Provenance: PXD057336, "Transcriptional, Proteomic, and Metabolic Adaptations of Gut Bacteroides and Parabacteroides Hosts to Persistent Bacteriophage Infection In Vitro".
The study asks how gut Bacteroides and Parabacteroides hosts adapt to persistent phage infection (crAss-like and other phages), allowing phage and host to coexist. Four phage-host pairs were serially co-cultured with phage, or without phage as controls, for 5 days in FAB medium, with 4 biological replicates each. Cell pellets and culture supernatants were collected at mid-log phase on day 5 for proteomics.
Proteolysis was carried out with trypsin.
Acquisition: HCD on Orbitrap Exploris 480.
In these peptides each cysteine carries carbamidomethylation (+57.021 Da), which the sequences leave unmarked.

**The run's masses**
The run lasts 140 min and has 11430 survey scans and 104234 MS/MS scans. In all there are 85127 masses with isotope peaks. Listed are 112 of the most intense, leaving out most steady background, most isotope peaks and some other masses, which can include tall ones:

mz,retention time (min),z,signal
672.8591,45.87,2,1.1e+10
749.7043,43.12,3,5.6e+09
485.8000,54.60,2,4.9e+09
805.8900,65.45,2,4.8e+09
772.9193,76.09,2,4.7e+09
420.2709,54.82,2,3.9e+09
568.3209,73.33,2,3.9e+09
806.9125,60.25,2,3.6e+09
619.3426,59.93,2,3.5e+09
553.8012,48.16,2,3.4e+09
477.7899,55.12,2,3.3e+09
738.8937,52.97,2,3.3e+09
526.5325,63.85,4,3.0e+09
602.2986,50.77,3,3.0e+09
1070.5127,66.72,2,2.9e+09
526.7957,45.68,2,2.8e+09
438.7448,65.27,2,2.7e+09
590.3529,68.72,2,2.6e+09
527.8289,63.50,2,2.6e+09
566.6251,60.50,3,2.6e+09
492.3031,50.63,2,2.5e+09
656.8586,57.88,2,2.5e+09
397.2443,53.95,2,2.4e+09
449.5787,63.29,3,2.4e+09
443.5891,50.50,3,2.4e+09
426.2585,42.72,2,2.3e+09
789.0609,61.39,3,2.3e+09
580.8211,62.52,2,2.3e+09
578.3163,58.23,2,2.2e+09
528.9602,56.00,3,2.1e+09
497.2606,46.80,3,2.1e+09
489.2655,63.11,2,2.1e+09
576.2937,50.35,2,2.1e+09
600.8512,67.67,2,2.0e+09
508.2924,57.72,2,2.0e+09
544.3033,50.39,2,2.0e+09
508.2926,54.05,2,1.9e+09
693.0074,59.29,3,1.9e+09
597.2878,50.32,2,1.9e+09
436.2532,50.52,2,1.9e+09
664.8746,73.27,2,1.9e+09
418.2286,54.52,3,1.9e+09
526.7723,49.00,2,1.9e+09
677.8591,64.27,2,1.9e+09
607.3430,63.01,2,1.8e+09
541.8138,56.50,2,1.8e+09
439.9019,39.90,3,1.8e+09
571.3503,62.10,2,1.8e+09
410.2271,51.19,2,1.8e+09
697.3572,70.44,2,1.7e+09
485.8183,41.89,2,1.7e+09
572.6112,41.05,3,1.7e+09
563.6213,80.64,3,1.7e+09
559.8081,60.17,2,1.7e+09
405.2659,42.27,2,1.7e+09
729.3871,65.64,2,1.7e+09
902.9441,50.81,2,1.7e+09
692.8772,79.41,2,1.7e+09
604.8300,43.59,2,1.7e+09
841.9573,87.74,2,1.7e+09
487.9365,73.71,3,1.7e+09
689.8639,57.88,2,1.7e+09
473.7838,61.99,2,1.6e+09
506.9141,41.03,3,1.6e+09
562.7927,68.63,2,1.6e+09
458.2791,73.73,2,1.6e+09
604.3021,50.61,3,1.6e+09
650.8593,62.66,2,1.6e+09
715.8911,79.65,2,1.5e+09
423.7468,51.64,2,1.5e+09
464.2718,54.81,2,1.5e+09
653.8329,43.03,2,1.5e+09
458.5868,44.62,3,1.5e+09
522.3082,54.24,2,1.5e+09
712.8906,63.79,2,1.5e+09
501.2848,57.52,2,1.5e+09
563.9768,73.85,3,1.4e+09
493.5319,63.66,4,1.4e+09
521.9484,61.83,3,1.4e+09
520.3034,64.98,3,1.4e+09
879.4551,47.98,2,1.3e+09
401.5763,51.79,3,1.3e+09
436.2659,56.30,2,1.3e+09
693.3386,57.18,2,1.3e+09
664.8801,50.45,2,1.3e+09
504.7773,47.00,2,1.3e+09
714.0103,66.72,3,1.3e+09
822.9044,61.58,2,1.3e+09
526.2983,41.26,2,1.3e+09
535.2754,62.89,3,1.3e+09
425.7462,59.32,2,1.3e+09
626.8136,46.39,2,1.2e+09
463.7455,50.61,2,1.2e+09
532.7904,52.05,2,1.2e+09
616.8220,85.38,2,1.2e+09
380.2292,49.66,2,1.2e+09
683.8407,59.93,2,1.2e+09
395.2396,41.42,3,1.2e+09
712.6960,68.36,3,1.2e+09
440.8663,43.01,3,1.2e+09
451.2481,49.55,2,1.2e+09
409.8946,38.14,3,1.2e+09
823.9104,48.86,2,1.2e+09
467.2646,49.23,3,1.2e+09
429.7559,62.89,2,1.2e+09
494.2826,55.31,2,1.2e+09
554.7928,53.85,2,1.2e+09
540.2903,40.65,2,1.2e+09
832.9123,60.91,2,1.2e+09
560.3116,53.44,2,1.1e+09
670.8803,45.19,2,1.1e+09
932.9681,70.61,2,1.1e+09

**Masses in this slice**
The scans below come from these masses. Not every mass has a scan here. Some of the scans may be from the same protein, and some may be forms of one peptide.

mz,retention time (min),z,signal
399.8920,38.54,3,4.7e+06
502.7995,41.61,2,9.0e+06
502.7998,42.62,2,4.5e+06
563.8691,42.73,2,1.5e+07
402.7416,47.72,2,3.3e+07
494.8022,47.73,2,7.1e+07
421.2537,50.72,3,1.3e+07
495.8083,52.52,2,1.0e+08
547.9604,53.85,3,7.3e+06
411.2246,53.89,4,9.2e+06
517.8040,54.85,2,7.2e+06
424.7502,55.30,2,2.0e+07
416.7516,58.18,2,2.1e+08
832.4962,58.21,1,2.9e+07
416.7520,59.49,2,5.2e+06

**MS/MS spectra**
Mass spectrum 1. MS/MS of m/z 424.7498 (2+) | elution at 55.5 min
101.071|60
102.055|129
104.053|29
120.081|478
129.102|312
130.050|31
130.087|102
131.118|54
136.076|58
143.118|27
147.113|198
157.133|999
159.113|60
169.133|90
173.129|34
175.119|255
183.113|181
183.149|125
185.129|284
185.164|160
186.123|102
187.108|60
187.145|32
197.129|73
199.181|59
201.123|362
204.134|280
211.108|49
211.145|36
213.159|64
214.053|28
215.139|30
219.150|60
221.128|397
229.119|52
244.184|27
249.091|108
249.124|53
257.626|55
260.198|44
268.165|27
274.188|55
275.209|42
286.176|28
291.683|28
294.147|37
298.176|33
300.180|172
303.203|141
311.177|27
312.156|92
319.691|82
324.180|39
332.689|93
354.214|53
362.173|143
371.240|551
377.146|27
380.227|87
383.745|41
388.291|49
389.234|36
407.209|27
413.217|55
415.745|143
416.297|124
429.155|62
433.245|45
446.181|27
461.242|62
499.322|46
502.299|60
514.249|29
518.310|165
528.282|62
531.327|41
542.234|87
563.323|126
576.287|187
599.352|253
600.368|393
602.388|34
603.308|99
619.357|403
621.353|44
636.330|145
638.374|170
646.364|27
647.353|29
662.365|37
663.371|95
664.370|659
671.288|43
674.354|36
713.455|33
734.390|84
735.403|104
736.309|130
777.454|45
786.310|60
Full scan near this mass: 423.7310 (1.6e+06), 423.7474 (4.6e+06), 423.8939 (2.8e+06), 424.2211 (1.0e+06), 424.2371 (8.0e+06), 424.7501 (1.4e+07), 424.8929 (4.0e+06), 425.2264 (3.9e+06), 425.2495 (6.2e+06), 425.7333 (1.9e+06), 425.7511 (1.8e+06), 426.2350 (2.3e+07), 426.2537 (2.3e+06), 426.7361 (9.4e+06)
Possible identities:
* ALTM(+15.99)LVGK (99%)
Source protein: Small ribosomal subunit protein uS15 (rpsO, A0A139L164, Bacteroides intestinalis)
Peak annotations: 104.053 -> M immonium, 129.102 -> y1-18, 130.087 -> y1-17, 147.113 -> y1, 157.133 -> a2, 185.129 -> b2, 186.123 -> y2-18, 187.108 -> y2-17, 204.134 -> y2, 268.165 -> b3-18, 286.176 -> b3, 303.203 -> y3, 332.689 -> y6^2, 362.173 -> internal-LTM(+15.99), 380.227 -> y7-18^2, 389.234 -> y7^2, 415.745 -> precursor-18^2, 461.242 -> internal-TM(+15.99)LV, 499.322 -> y5-64, 528.282 -> b5-18, 563.323 -> y5, 600.368 -> y6-64, 646.364 -> y6-18, 664.370 -> y6, 713.455 -> y7-64, 777.454 -> y7

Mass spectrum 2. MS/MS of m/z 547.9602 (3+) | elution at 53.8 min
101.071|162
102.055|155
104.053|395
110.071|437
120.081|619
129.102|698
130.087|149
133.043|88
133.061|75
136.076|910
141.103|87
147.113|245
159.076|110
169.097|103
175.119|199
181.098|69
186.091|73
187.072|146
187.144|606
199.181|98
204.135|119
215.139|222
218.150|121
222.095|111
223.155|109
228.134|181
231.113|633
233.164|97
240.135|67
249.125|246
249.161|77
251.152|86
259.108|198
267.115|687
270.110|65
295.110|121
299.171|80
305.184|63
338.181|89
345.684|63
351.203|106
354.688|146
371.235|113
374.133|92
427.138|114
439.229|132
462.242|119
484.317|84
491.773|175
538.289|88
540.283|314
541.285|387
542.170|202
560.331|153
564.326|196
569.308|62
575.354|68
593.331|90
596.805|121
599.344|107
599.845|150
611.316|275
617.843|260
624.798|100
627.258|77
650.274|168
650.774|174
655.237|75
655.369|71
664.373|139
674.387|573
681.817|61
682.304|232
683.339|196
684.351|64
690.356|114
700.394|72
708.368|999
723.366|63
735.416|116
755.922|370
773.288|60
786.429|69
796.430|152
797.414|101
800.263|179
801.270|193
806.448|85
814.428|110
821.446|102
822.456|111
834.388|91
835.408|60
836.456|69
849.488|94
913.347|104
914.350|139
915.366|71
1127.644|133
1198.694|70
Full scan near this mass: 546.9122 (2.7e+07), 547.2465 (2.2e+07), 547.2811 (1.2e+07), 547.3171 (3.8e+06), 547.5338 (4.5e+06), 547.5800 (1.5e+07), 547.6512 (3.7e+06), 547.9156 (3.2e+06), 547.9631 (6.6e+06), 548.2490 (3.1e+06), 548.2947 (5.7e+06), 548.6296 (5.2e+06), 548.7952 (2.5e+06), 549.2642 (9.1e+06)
Possible identities:
* MYLDAAKKQEIFGK (99%)
Source protein: Small ribosomal subunit protein uS15 (rpsO, A0A139L164, Bacteroides intestinalis)
Peak annotations: 101.071 -> Q immonium, 102.055 -> E immonium, 104.053 -> M immonium, 120.081 -> F immonium, 129.102 -> y1-18, 130.087 -> y1-17, 136.076 -> Y immonium, 147.113 -> y1, 204.135 -> y2, 267.115 -> a2, 295.110 -> b2, 351.203 -> y3, 560.331 -> y10^2, 593.331 -> y5, 617.843 -> y11^2, 674.387 -> y12^2, 755.922 -> y13^2, 849.488 -> y7
Another precursor seems to contribute: KEILDTNYQGEVINHDVAK [z=4] - 218.150 -> y2, 484.317 -> b4, 569.308 -> y5, 599.344 -> b5, 700.394 -> b6, 796.430 -> y7, 814.428 -> b7

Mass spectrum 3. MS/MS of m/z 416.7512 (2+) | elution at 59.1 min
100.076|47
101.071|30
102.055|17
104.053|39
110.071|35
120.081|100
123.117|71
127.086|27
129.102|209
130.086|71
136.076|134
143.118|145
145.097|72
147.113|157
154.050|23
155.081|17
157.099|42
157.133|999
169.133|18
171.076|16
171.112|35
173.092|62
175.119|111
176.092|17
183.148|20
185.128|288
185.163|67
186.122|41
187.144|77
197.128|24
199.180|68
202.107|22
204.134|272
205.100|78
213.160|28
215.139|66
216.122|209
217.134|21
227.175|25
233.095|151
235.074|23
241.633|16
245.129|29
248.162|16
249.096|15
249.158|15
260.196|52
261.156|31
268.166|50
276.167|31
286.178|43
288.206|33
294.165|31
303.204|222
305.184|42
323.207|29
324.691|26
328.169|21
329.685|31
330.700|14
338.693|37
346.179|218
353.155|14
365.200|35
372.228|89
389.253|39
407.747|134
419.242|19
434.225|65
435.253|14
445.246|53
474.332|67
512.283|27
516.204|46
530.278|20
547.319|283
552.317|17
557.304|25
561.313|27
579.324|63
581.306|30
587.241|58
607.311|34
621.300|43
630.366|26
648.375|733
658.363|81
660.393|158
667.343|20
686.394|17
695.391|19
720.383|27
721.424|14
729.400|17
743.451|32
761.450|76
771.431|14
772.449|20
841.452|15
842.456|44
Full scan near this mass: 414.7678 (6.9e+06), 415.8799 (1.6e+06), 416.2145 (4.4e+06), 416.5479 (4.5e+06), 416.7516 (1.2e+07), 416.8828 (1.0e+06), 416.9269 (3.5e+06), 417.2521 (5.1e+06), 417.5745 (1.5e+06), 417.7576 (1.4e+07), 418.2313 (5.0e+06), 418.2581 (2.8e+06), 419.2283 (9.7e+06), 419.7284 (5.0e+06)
Against scan 1, this peptide measures about 16.00 Da lighter. The peaks in common include that scan's b2, b3, y1, y2 and y3. Shifted by that mass, divided by the ion's charge: that scan's y5 to 547.319, y6 to 648.375, y6^2 to 324.691, y7 to 761.450.
Possible identities:
* ALTMLVGK (98%)
Source protein: Small ribosomal subunit protein uS15 (rpsO, A0A139L164, Bacteroides intestinalis)
Peak annotations: 104.053 -> M immonium, 129.102 -> y1-18, 130.086 -> y1-17, 147.113 -> y1, 157.133 -> a2, 185.128 -> b2, 186.122 -> y2-18, 187.144 -> internal-LT-28, 197.128 -> internal-LT-18, 204.134 -> y2, 205.100 -> internal-TM-28, 213.160 -> internal-LV, 215.139 -> internal-LT, 233.095 -> internal-TM, 268.166 -> b3-18, 286.178 -> b3, 303.204 -> y3, 324.691 -> y6^2, 328.169 -> internal-LTM-18, 346.179 -> internal-LTM, 372.228 -> y7-18^2, 407.747 -> precursor-18^2, 445.246 -> internal-TMLV, 512.283 -> b5-18, 547.319 -> y5, 630.366 -> y6-18, 648.375 -> y6, 686.394 -> b7, 743.451 -> y7-18, 761.450 -> y7

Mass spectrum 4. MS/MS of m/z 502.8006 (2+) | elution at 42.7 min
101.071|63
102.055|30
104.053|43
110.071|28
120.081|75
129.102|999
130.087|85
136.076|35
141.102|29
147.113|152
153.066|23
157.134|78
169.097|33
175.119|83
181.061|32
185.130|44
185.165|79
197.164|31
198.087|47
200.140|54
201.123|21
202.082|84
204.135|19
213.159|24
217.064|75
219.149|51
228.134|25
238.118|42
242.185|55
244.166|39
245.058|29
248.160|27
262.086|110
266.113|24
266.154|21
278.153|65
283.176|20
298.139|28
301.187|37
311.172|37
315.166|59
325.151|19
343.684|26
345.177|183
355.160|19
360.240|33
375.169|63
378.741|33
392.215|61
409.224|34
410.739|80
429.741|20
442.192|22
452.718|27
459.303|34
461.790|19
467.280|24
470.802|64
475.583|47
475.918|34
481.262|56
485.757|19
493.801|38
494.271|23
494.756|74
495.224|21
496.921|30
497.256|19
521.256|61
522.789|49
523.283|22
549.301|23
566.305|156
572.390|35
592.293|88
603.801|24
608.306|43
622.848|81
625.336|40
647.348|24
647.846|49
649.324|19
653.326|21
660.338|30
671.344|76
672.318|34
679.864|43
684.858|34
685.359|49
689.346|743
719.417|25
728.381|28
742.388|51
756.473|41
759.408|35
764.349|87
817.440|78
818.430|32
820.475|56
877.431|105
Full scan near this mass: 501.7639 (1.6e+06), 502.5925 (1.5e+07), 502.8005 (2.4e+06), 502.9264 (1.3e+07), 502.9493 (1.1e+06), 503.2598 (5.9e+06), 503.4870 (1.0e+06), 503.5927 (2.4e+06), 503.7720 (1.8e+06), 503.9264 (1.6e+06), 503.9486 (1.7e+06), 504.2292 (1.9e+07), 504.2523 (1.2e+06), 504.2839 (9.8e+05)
Compared with scan 1, the neutral mass is about 156.10 Da heavier. Shared peaks include scan 1's b2. Moved by the same mass, divided by the ion's charge: scan 1's y2 to 360.240 (y3 here), y3 to 459.303 (y4 here), y5 to 719.417 (y6 here), y6 to 820.475 (y7 here), y6^2 to 410.739 (y7^2 here).
Possible identities:
* ALTM(+15.99)LVGKR (90%)
Source protein: Small ribosomal subunit protein uS15 (rpsO, A0A139L164, Bacteroides intestinalis)
Peak annotations: 104.053 -> M immonium, 157.134 -> a2, 175.119 -> y1, 185.130 -> b2, 360.240 -> y3, 378.741 -> y7-64^2, 410.739 -> y7^2, 459.303 -> y4, 467.280 -> y8^2, 470.802 -> precursor-64^2, 493.801 -> precursor-18^2, 572.390 -> y5, 719.417 -> y6, 756.473 -> y7-64, 820.475 -> y7
Another precursor seems to contribute: M(+15.99)NLSNLKPAEGSTK [z=3] - 147.113 -> y1, 248.160 -> y2, 262.086 -> b2, 375.169 -> b3, 392.215 -> y4, 521.256 -> y5, 592.293 -> y6, 689.346 -> y7, 817.440 -> y8

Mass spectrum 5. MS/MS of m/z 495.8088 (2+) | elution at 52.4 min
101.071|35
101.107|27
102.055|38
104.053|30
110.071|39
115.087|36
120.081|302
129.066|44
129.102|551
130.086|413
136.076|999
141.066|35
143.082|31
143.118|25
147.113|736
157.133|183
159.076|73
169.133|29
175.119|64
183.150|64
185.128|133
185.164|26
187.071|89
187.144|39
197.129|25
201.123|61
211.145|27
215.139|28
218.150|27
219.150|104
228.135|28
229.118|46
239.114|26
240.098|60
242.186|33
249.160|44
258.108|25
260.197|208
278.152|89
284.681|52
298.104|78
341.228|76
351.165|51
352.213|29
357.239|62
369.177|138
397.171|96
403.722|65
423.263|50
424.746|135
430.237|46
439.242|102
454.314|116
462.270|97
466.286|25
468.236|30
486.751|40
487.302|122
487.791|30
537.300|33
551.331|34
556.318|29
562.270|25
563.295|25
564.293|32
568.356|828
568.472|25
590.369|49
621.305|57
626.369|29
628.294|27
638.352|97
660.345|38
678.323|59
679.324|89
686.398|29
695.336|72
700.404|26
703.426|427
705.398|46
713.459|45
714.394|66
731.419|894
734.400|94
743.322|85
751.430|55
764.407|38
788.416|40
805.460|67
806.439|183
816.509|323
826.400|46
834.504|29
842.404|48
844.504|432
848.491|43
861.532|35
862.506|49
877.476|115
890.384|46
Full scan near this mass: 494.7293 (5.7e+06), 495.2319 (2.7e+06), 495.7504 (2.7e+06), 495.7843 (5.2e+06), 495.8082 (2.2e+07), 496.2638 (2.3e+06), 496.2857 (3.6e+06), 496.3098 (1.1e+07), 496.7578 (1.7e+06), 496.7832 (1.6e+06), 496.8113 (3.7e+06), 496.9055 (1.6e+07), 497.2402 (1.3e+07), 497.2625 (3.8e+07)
Possible identities:
* RALLNYLK (99%)
Source protein: Small ribosomal subunit protein uS15 (rpsO, A0A139L164, Bacteroides intestinalis)
Peak annotations: 101.107 -> K immonium, 129.102 -> y1-18, 130.086 -> y1-17, 136.076 -> Y immonium, 147.113 -> y1, 157.133 -> internal-AL-28, 185.128 -> internal-AL, 219.150 -> b4-17^2, 228.135 -> internal-LN, 242.186 -> y2-18, 260.197 -> y2, 284.681 -> b5^2, 341.228 -> b3, 423.263 -> y3, 454.314 -> b4, 537.300 -> y4, 551.331 -> b5-17, 568.356 -> b5, 703.426 -> a6, 714.394 -> b6-17, 731.419 -> b6, 816.509 -> a7, 834.504 -> y7, 844.504 -> b7

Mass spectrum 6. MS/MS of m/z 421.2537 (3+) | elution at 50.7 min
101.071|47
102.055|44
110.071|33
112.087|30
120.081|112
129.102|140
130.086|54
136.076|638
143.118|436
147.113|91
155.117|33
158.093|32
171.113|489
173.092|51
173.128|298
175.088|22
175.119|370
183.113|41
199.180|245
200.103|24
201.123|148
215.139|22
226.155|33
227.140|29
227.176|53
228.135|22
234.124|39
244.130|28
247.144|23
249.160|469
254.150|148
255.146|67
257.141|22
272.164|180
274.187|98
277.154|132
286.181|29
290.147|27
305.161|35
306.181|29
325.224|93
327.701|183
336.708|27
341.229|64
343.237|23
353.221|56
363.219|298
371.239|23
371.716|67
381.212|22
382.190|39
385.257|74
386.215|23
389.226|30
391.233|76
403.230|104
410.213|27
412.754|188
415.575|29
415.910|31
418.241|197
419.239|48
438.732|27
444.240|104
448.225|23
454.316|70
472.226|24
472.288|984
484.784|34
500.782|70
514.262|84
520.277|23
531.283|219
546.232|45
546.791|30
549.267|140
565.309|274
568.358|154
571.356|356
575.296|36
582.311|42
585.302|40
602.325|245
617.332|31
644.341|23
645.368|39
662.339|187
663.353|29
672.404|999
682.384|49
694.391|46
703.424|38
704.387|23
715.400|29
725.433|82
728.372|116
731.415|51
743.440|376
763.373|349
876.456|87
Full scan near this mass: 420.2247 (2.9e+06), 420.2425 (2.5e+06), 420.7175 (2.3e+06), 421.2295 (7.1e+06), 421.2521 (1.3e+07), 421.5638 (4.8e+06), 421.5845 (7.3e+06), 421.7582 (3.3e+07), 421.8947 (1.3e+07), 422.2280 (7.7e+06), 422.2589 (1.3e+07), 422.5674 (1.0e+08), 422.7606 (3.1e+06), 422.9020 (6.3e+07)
Compared with scan 5, this peptide measures about 271.14 Da heavier. Recurring here: scan 5's b3, b4, b5 and b6. Shifted by that mass: scan 5's y1 to 418.241 (y3 here), y3 to 694.391 (y5 here).
Possible identities:
* RALLNYLKDR (90%)
Source protein: Small ribosomal subunit protein uS15 (rpsO, A0A139L164, Bacteroides intestinalis)
Peak annotations: 112.087 -> R-17 immonium, 136.076 -> Y immonium, 158.093 -> y1-17, 175.119 -> y1, 290.147 -> y2, 341.229 -> b3, 415.575 -> precursor-17^3, 415.910 -> precursor-17^3 M+1, 418.241 -> y3, 454.316 -> b4, 568.358 -> b5, 694.391 -> y5, 703.424 -> a6, 731.415 -> b6
Another precursor seems to contribute: VATVSLPR [z=2] - 171.113 -> b2, 385.257 -> y3, 472.288 -> y4, 571.356 -> y5, 672.404 -> y6, 743.440 -> y7

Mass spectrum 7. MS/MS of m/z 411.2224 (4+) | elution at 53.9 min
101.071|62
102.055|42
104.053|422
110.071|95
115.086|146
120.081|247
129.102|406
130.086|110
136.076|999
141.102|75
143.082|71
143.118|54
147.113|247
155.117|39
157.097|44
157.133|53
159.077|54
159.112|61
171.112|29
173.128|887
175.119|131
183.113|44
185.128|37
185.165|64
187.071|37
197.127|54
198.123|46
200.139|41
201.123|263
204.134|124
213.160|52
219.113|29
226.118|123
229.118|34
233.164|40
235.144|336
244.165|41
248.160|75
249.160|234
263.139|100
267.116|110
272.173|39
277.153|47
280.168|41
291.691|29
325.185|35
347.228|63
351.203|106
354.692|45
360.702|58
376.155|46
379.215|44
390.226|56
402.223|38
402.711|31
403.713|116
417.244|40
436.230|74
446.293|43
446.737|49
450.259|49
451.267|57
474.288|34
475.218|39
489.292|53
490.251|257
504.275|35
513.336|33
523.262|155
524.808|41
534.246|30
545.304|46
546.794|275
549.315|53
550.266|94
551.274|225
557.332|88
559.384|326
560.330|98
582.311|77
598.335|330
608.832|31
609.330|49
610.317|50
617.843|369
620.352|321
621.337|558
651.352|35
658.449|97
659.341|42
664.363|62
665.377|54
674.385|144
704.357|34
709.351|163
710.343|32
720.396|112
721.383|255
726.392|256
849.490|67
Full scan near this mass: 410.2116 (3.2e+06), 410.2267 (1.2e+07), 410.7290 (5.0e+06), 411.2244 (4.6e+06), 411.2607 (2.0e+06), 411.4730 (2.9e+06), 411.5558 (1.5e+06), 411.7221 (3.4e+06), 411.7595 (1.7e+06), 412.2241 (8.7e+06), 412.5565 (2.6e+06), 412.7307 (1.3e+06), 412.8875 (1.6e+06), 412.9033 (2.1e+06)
The same neutral mass as scan 2, at another charge and at about the same time. The peaks in common include that scan's y1, y2, y3, y7, y10^2, y11^2 and y12^2.
Possible identities:
* MYLDAAKKQEIFGK (99%)
Source protein: Small ribosomal subunit protein uS15 (rpsO, A0A139L164, Bacteroides intestinalis)
Peak annotations: 101.071 -> Q immonium, 102.055 -> E immonium, 104.053 -> M immonium, 120.081 -> F immonium, 129.102 -> y1-18, 130.086 -> y1-17, 136.076 -> Y immonium, 147.113 -> y1, 204.134 -> y2, 267.116 -> a2, 351.203 -> y3, 489.292 -> y8^2, 504.275 -> y13^3, 524.808 -> y9^2, 560.330 -> y10^2, 608.832 -> y11-18^2, 609.330 -> y11-17^2, 617.843 -> y11^2, 665.377 -> y12-18^2, 674.385 -> y12^2, 704.357 -> y6-17, 721.383 -> y6, 849.490 -> y7

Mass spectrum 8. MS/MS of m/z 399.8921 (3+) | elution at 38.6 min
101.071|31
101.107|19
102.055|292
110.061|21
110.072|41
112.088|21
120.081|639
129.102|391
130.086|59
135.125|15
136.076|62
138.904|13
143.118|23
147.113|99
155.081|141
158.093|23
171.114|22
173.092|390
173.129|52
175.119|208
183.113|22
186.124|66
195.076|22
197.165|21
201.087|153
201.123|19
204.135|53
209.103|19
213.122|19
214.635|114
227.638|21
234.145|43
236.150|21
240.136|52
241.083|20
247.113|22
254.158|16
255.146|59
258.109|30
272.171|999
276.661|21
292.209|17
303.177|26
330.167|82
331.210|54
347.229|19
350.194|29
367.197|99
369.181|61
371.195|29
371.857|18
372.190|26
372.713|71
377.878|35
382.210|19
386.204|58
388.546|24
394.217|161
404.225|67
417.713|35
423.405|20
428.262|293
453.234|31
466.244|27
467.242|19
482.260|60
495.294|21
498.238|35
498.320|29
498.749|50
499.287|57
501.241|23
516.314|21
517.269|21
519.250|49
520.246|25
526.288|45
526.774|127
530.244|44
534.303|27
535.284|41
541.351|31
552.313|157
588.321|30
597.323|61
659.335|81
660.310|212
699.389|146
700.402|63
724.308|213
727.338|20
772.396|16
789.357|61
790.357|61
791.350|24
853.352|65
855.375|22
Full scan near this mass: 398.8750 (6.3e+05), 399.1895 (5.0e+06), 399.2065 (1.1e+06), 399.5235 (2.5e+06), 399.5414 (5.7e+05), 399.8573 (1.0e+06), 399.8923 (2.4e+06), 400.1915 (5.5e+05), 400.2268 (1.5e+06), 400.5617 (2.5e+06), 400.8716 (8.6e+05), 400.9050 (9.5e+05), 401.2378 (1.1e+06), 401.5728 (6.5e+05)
Possible identities:
* KQEIFGKYGK (99%)
Source protein: Small ribosomal subunit protein uS15 (rpsO, A0A139L164, Bacteroides intestinalis)
Peak annotations: 101.071 -> Q immonium, 101.107 -> a1, 102.055 -> E immonium, 120.081 -> b2-18^2, 129.102 -> y1-18, 130.086 -> y1-17, 136.076 -> Y immonium, 147.113 -> y1, 186.124 -> y2-18, 204.135 -> y2, 240.136 -> b2-17, 276.661 -> y5^2, 350.194 -> y6^2, 367.197 -> y3, 369.181 -> b3-17, 371.195 -> internal-QEI, 386.204 -> b3, 394.217 -> precursor-17^3, 482.260 -> b4-17, 495.294 -> y4, 499.287 -> b4, 517.269 -> b9-18^2, 526.288 -> b9^2, 526.774 -> y9-17^2, 535.284 -> y9^2, 552.313 -> y5, 699.389 -> y6

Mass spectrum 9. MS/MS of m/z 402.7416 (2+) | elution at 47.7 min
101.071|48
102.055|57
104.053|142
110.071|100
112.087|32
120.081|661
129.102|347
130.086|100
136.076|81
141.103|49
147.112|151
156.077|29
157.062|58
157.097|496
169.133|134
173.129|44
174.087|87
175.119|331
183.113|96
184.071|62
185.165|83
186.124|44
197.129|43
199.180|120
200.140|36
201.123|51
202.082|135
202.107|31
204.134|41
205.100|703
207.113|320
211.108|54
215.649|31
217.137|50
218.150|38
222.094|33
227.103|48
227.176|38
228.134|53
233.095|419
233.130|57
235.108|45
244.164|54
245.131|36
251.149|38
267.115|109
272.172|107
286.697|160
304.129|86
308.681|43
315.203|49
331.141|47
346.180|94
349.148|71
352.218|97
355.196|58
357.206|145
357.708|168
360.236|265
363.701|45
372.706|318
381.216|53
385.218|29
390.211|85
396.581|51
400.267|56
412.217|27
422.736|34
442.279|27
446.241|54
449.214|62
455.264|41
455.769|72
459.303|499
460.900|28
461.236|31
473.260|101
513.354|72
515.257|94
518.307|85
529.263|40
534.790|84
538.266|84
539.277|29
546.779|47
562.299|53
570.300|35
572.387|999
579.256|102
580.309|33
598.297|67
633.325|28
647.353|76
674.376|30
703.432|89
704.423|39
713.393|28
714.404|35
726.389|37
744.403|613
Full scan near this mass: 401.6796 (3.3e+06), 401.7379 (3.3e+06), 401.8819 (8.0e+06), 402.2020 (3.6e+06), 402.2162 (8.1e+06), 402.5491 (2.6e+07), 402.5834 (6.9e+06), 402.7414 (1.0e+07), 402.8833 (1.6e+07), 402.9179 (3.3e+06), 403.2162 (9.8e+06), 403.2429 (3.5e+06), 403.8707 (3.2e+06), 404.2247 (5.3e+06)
Compared with scan 4, the neutral mass is about 200.12 Da lighter. The peaks in common include scan 4's y1, y3, y4 and y5.
Possible identities:
* TMLVGKR (95%)
Source protein: Small ribosomal subunit protein uS15 (rpsO, A0A139L164, Bacteroides intestinalis)
Peak annotations: 104.053 -> M immonium, 112.087 -> R-17 immonium, 175.119 -> y1, 205.100 -> a2, 233.095 -> b2, 286.697 -> y5^2, 346.180 -> b3, 352.218 -> y6^2, 360.236 -> y3, 442.279 -> y4-17, 459.303 -> y4, 572.387 -> y5, 703.432 -> y6

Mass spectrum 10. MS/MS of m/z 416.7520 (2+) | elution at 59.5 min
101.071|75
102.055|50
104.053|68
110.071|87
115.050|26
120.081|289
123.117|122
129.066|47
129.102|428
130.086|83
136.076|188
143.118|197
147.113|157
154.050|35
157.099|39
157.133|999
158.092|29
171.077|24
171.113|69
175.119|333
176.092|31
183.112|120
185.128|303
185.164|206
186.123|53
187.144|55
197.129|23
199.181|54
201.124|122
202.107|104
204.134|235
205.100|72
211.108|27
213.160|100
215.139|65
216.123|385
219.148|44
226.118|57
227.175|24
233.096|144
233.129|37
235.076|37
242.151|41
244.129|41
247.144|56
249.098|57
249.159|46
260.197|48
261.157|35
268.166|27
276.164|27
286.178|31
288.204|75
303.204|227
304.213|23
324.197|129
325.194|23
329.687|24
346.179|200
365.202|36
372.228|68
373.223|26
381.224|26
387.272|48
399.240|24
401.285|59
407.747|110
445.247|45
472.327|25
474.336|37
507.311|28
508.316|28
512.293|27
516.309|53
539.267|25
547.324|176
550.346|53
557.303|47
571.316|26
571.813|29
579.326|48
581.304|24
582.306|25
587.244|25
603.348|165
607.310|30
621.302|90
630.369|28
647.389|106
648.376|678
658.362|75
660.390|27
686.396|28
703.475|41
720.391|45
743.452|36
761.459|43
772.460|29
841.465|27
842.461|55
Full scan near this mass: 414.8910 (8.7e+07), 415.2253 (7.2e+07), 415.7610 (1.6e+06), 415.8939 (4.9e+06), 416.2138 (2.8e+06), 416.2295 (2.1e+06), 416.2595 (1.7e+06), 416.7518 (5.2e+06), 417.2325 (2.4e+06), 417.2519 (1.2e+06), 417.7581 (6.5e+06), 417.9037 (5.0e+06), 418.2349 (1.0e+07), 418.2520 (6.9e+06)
Same precursor as scan 3 and at about the same time. Shared peaks include scan 3's b3, b7, y1, y2, y3, y5, y6 and y7.
Possible identities:
* ALTMLVGK (99%)
Source protein: Small ribosomal subunit protein uS15 (rpsO, A0A139L164, Bacteroides intestinalis)
Peak annotations: 104.053 -> M immonium, 129.102 -> y1-18, 130.086 -> y1-17, 147.113 -> y1, 157.133 -> a2, 185.128 -> b2, 186.123 -> y2-18, 204.134 -> y2, 268.166 -> b3-18, 286.178 -> b3, 303.204 -> y3, 346.179 -> internal-LTM, 372.228 -> y7-18^2, 407.747 -> precursor-18^2, 445.247 -> internal-TMLV, 512.293 -> b5-18, 547.324 -> y5, 630.369 -> y6-18, 648.376 -> y6, 686.396 -> b7, 743.452 -> y7-18, 761.459 -> y7

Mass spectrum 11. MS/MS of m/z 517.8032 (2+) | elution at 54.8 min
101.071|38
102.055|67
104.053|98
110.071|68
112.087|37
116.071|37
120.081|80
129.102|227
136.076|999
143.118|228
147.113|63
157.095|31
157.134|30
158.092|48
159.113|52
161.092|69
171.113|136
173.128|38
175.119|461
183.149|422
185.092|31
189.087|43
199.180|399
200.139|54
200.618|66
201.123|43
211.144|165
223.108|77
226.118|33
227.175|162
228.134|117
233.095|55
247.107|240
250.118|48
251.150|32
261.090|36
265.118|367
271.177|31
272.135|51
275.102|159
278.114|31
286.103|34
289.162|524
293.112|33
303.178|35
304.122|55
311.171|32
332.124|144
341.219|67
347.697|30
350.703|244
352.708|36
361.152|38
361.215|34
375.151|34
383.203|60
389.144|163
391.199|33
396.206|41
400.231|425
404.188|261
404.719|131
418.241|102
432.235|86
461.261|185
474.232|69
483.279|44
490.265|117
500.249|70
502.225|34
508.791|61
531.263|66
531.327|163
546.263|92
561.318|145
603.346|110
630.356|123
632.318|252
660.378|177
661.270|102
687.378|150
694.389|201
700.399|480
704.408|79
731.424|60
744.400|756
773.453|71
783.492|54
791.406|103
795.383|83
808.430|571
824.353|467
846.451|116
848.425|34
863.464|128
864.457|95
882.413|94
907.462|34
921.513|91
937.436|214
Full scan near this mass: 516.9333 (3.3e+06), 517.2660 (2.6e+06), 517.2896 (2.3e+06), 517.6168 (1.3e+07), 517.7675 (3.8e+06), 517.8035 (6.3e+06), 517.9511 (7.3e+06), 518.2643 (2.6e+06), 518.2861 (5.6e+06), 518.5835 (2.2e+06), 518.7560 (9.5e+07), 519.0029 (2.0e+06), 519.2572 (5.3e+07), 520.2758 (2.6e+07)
Against scan 6, the neutral mass is about 227.15 Da lighter. The peaks in common include that scan's y1, y3 and y5. Moved by the same mass: scan 6's b4 to 227.175 (b2 here), b5 to 341.219 (b3 here).
Possible identities:
* LLNYLKDR (99%)
Source protein: Small ribosomal subunit protein uS15 (rpsO, A0A139L164, Bacteroides intestinalis)
Peak annotations: 112.087 -> R-17 immonium, 136.076 -> Y immonium, 158.092 -> y1-17, 175.119 -> y1, 199.180 -> a2, 227.175 -> b2, 272.135 -> y2-18, 341.219 -> b3, 347.697 -> y5^2, 391.199 -> internal-LNY, 396.206 -> y6-17^2, 400.231 -> y3-18, 404.719 -> y6^2, 418.241 -> y3, 461.261 -> y7^2, 531.327 -> y4, 694.389 -> y5, 791.406 -> y6-17, 808.430 -> y6, 921.513 -> y7

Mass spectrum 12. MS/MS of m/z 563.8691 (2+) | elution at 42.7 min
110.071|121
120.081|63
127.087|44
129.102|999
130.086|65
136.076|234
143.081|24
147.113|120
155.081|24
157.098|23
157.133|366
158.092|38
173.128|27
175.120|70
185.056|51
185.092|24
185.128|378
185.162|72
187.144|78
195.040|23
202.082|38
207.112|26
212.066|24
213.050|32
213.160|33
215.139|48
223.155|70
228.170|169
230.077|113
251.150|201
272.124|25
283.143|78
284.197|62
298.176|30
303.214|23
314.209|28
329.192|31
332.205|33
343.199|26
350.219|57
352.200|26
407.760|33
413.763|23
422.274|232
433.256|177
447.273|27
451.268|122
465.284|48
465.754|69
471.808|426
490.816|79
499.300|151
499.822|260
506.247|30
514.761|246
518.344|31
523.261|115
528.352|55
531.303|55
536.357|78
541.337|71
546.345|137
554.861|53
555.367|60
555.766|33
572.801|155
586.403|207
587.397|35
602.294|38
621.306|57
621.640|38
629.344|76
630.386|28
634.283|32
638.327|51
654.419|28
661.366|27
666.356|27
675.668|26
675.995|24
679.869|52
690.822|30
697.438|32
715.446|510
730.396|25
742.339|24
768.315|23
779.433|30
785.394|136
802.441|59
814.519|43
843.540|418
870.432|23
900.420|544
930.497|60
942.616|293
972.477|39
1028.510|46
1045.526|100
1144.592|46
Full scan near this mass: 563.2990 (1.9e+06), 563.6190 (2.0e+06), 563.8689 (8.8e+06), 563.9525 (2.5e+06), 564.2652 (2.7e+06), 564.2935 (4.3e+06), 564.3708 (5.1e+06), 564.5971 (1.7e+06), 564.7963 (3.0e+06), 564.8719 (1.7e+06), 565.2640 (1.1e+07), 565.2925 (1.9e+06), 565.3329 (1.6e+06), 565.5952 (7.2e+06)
Possible identities:
* AIVKELGLRK (99%)
Source protein: a variant or close relative of Small ribosomal subunit protein uS15 (rpsO, A0A139L164, Bacteroides intestinalis)
Peak annotations: 129.102 -> y1-18, 130.086 -> y1-17, 147.113 -> y1, 157.133 -> a2, 185.128 -> b2, 284.197 -> b3, 303.214 -> y2, 413.763 -> y7-17^2, 422.274 -> y7^2, 471.808 -> y8^2, 490.816 -> b9^2, 528.352 -> y9^2, 541.337 -> b5, 554.861 -> precursor-18^2, 555.367 -> precursor-18^2 M+1, 586.403 -> y5, 654.419 -> b6, 697.438 -> y6-18, 715.446 -> y6, 843.540 -> y7, 942.616 -> y8

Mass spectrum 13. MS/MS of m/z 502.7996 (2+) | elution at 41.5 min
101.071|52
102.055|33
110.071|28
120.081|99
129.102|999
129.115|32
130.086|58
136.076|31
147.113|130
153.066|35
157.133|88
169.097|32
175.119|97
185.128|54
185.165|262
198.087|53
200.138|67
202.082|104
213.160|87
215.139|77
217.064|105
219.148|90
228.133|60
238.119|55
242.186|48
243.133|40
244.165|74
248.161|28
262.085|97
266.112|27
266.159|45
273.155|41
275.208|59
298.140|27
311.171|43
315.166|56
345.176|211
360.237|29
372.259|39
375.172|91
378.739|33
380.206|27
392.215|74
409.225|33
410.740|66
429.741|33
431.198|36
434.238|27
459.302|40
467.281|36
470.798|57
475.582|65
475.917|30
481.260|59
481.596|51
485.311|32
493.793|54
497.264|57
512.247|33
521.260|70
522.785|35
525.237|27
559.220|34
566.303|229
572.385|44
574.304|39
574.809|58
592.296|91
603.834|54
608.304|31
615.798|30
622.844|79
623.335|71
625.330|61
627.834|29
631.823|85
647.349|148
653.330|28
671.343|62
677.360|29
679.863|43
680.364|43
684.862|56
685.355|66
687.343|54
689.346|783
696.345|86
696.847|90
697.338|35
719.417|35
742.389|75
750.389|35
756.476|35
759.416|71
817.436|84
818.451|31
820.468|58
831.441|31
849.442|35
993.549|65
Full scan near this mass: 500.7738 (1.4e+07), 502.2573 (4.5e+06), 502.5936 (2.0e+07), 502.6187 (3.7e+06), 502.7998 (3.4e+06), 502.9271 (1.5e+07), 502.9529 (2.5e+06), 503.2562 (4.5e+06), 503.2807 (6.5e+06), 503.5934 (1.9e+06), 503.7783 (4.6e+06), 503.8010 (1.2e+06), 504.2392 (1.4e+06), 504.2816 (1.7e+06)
Same precursor as scan 4. The peaks in common include scan 4's y1, y3, y4, y5, y6, y7, y7^2 and y8^2.
Possible identities:
* ALTM(+15.99)LVGKR (90%)
Source protein: Small ribosomal subunit protein uS15 (rpsO, A0A139L164, Bacteroides intestinalis)
Peak annotations: 129.115 -> R immonium, 157.133 -> a2, 175.119 -> y1, 185.128 -> b2, 360.237 -> y3, 378.739 -> y7-64^2, 410.740 -> y7^2, 459.302 -> y4, 467.281 -> y8^2, 470.798 -> precursor-64^2, 493.793 -> precursor-18^2, 572.385 -> y5, 719.417 -> y6, 756.476 -> y7-64, 820.468 -> y7
Another precursor seems to contribute: M(+15.99)NLSNLKPAEGSTK [z=3] - 147.113 -> y1, 248.161 -> y2, 262.085 -> b2, 375.172 -> b3, 392.215 -> y4, 592.296 -> y6, 689.346 -> y7, 817.436 -> y8

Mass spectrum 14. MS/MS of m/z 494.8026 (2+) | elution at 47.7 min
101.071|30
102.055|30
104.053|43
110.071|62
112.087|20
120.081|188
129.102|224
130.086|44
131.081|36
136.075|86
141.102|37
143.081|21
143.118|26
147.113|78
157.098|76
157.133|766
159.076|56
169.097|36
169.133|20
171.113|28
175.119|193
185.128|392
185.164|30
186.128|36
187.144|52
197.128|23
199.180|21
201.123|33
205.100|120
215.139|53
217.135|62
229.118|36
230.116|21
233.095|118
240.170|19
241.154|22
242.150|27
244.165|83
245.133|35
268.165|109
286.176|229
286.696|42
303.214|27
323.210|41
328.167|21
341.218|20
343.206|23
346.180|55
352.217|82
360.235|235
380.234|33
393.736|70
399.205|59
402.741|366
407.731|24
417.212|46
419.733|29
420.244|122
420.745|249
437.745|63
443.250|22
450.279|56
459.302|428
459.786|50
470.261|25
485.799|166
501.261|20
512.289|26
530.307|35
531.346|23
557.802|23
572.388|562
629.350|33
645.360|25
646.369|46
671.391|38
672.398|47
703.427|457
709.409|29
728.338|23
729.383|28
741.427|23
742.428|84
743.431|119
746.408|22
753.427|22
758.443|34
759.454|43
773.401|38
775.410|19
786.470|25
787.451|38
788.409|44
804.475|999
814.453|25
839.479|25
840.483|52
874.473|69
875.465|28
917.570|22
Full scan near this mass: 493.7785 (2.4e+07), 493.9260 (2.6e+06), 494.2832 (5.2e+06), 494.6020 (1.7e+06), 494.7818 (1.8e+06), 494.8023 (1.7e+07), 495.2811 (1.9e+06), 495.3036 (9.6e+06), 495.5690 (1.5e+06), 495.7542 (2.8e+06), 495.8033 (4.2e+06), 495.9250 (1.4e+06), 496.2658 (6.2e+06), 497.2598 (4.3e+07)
Relative to scan 13, the neutral mass is about 15.99 Da lighter. The peaks in common include scan 13's b2, y1, y3, y4 and y5. Moved by the same mass, divided by the ion's charge: scan 13's y6 to 703.427, y7 to 804.475, y7^2 to 402.741.
Possible identities:
* ALTMLVGKR (99%)
Source protein: Small ribosomal subunit protein uS15 (rpsO, A0A139L164, Bacteroides intestinalis)
Peak annotations: 104.053 -> M immonium, 112.087 -> R-17 immonium, 129.102 -> internal-VG-28, 157.098 -> internal-VG, 157.133 -> a2, 175.119 -> y1, 185.128 -> b2, 187.144 -> internal-LT-28, 197.128 -> internal-LT-18, 205.100 -> internal-TM-28, 215.139 -> internal-LT, 217.135 -> internal-ML-28, 233.095 -> internal-TM, 245.133 -> internal-ML, 268.165 -> b3-18, 286.176 -> b3, 286.696 -> y5^2, 303.214 -> y2, 328.167 -> internal-LTM-18, 343.206 -> y3-17, 346.180 -> internal-LTM, 352.217 -> y6^2, 360.235 -> y3, 393.736 -> y7-18^2, 399.205 -> b4-18, 402.741 -> y7^2, 417.212 -> b4, 450.279 -> y8-18^2, 459.302 -> y4, 485.799 -> precursor-18^2, 512.289 -> b5-18, 572.388 -> y5, 703.427 -> y6, 786.470 -> y7-18, 787.451 -> y7-17, 804.475 -> y7

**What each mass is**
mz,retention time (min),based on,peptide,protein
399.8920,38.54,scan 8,KQEIFGKYGK,rpsO
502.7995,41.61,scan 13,ALTM(+15.99)LVGKR,rpsO
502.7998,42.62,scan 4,ALTM(+15.99)LVGKR,rpsO
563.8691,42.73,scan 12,AIVKELGLRK,a variant or close relative of rpsO
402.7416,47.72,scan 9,TMLVGKR,rpsO
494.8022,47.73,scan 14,ALTMLVGKR,rpsO
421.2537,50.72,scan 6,RALLNYLKDR,rpsO
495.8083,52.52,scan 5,RALLNYLK,rpsO
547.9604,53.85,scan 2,MYLDAAKKQEIFGK,rpsO
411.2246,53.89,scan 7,MYLDAAKKQEIFGK,rpsO
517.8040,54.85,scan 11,LLNYLKDR,rpsO
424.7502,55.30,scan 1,ALTM(+15.99)LVGK,rpsO
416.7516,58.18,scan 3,ALTMLVGK,rpsO
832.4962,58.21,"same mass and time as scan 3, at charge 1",ALTMLVGK,rpsO
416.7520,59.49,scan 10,ALTMLVGK,rpsO

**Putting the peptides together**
- Scans 1, 2, 3, 4, 5, 6, 7, 8, 9, 10, 11, 12, 13 and 14: 9 peptides of Small ribosomal subunit protein uS15 (rpsO, A0A139L164, Bacteroides intestinalis) or of its close relatives.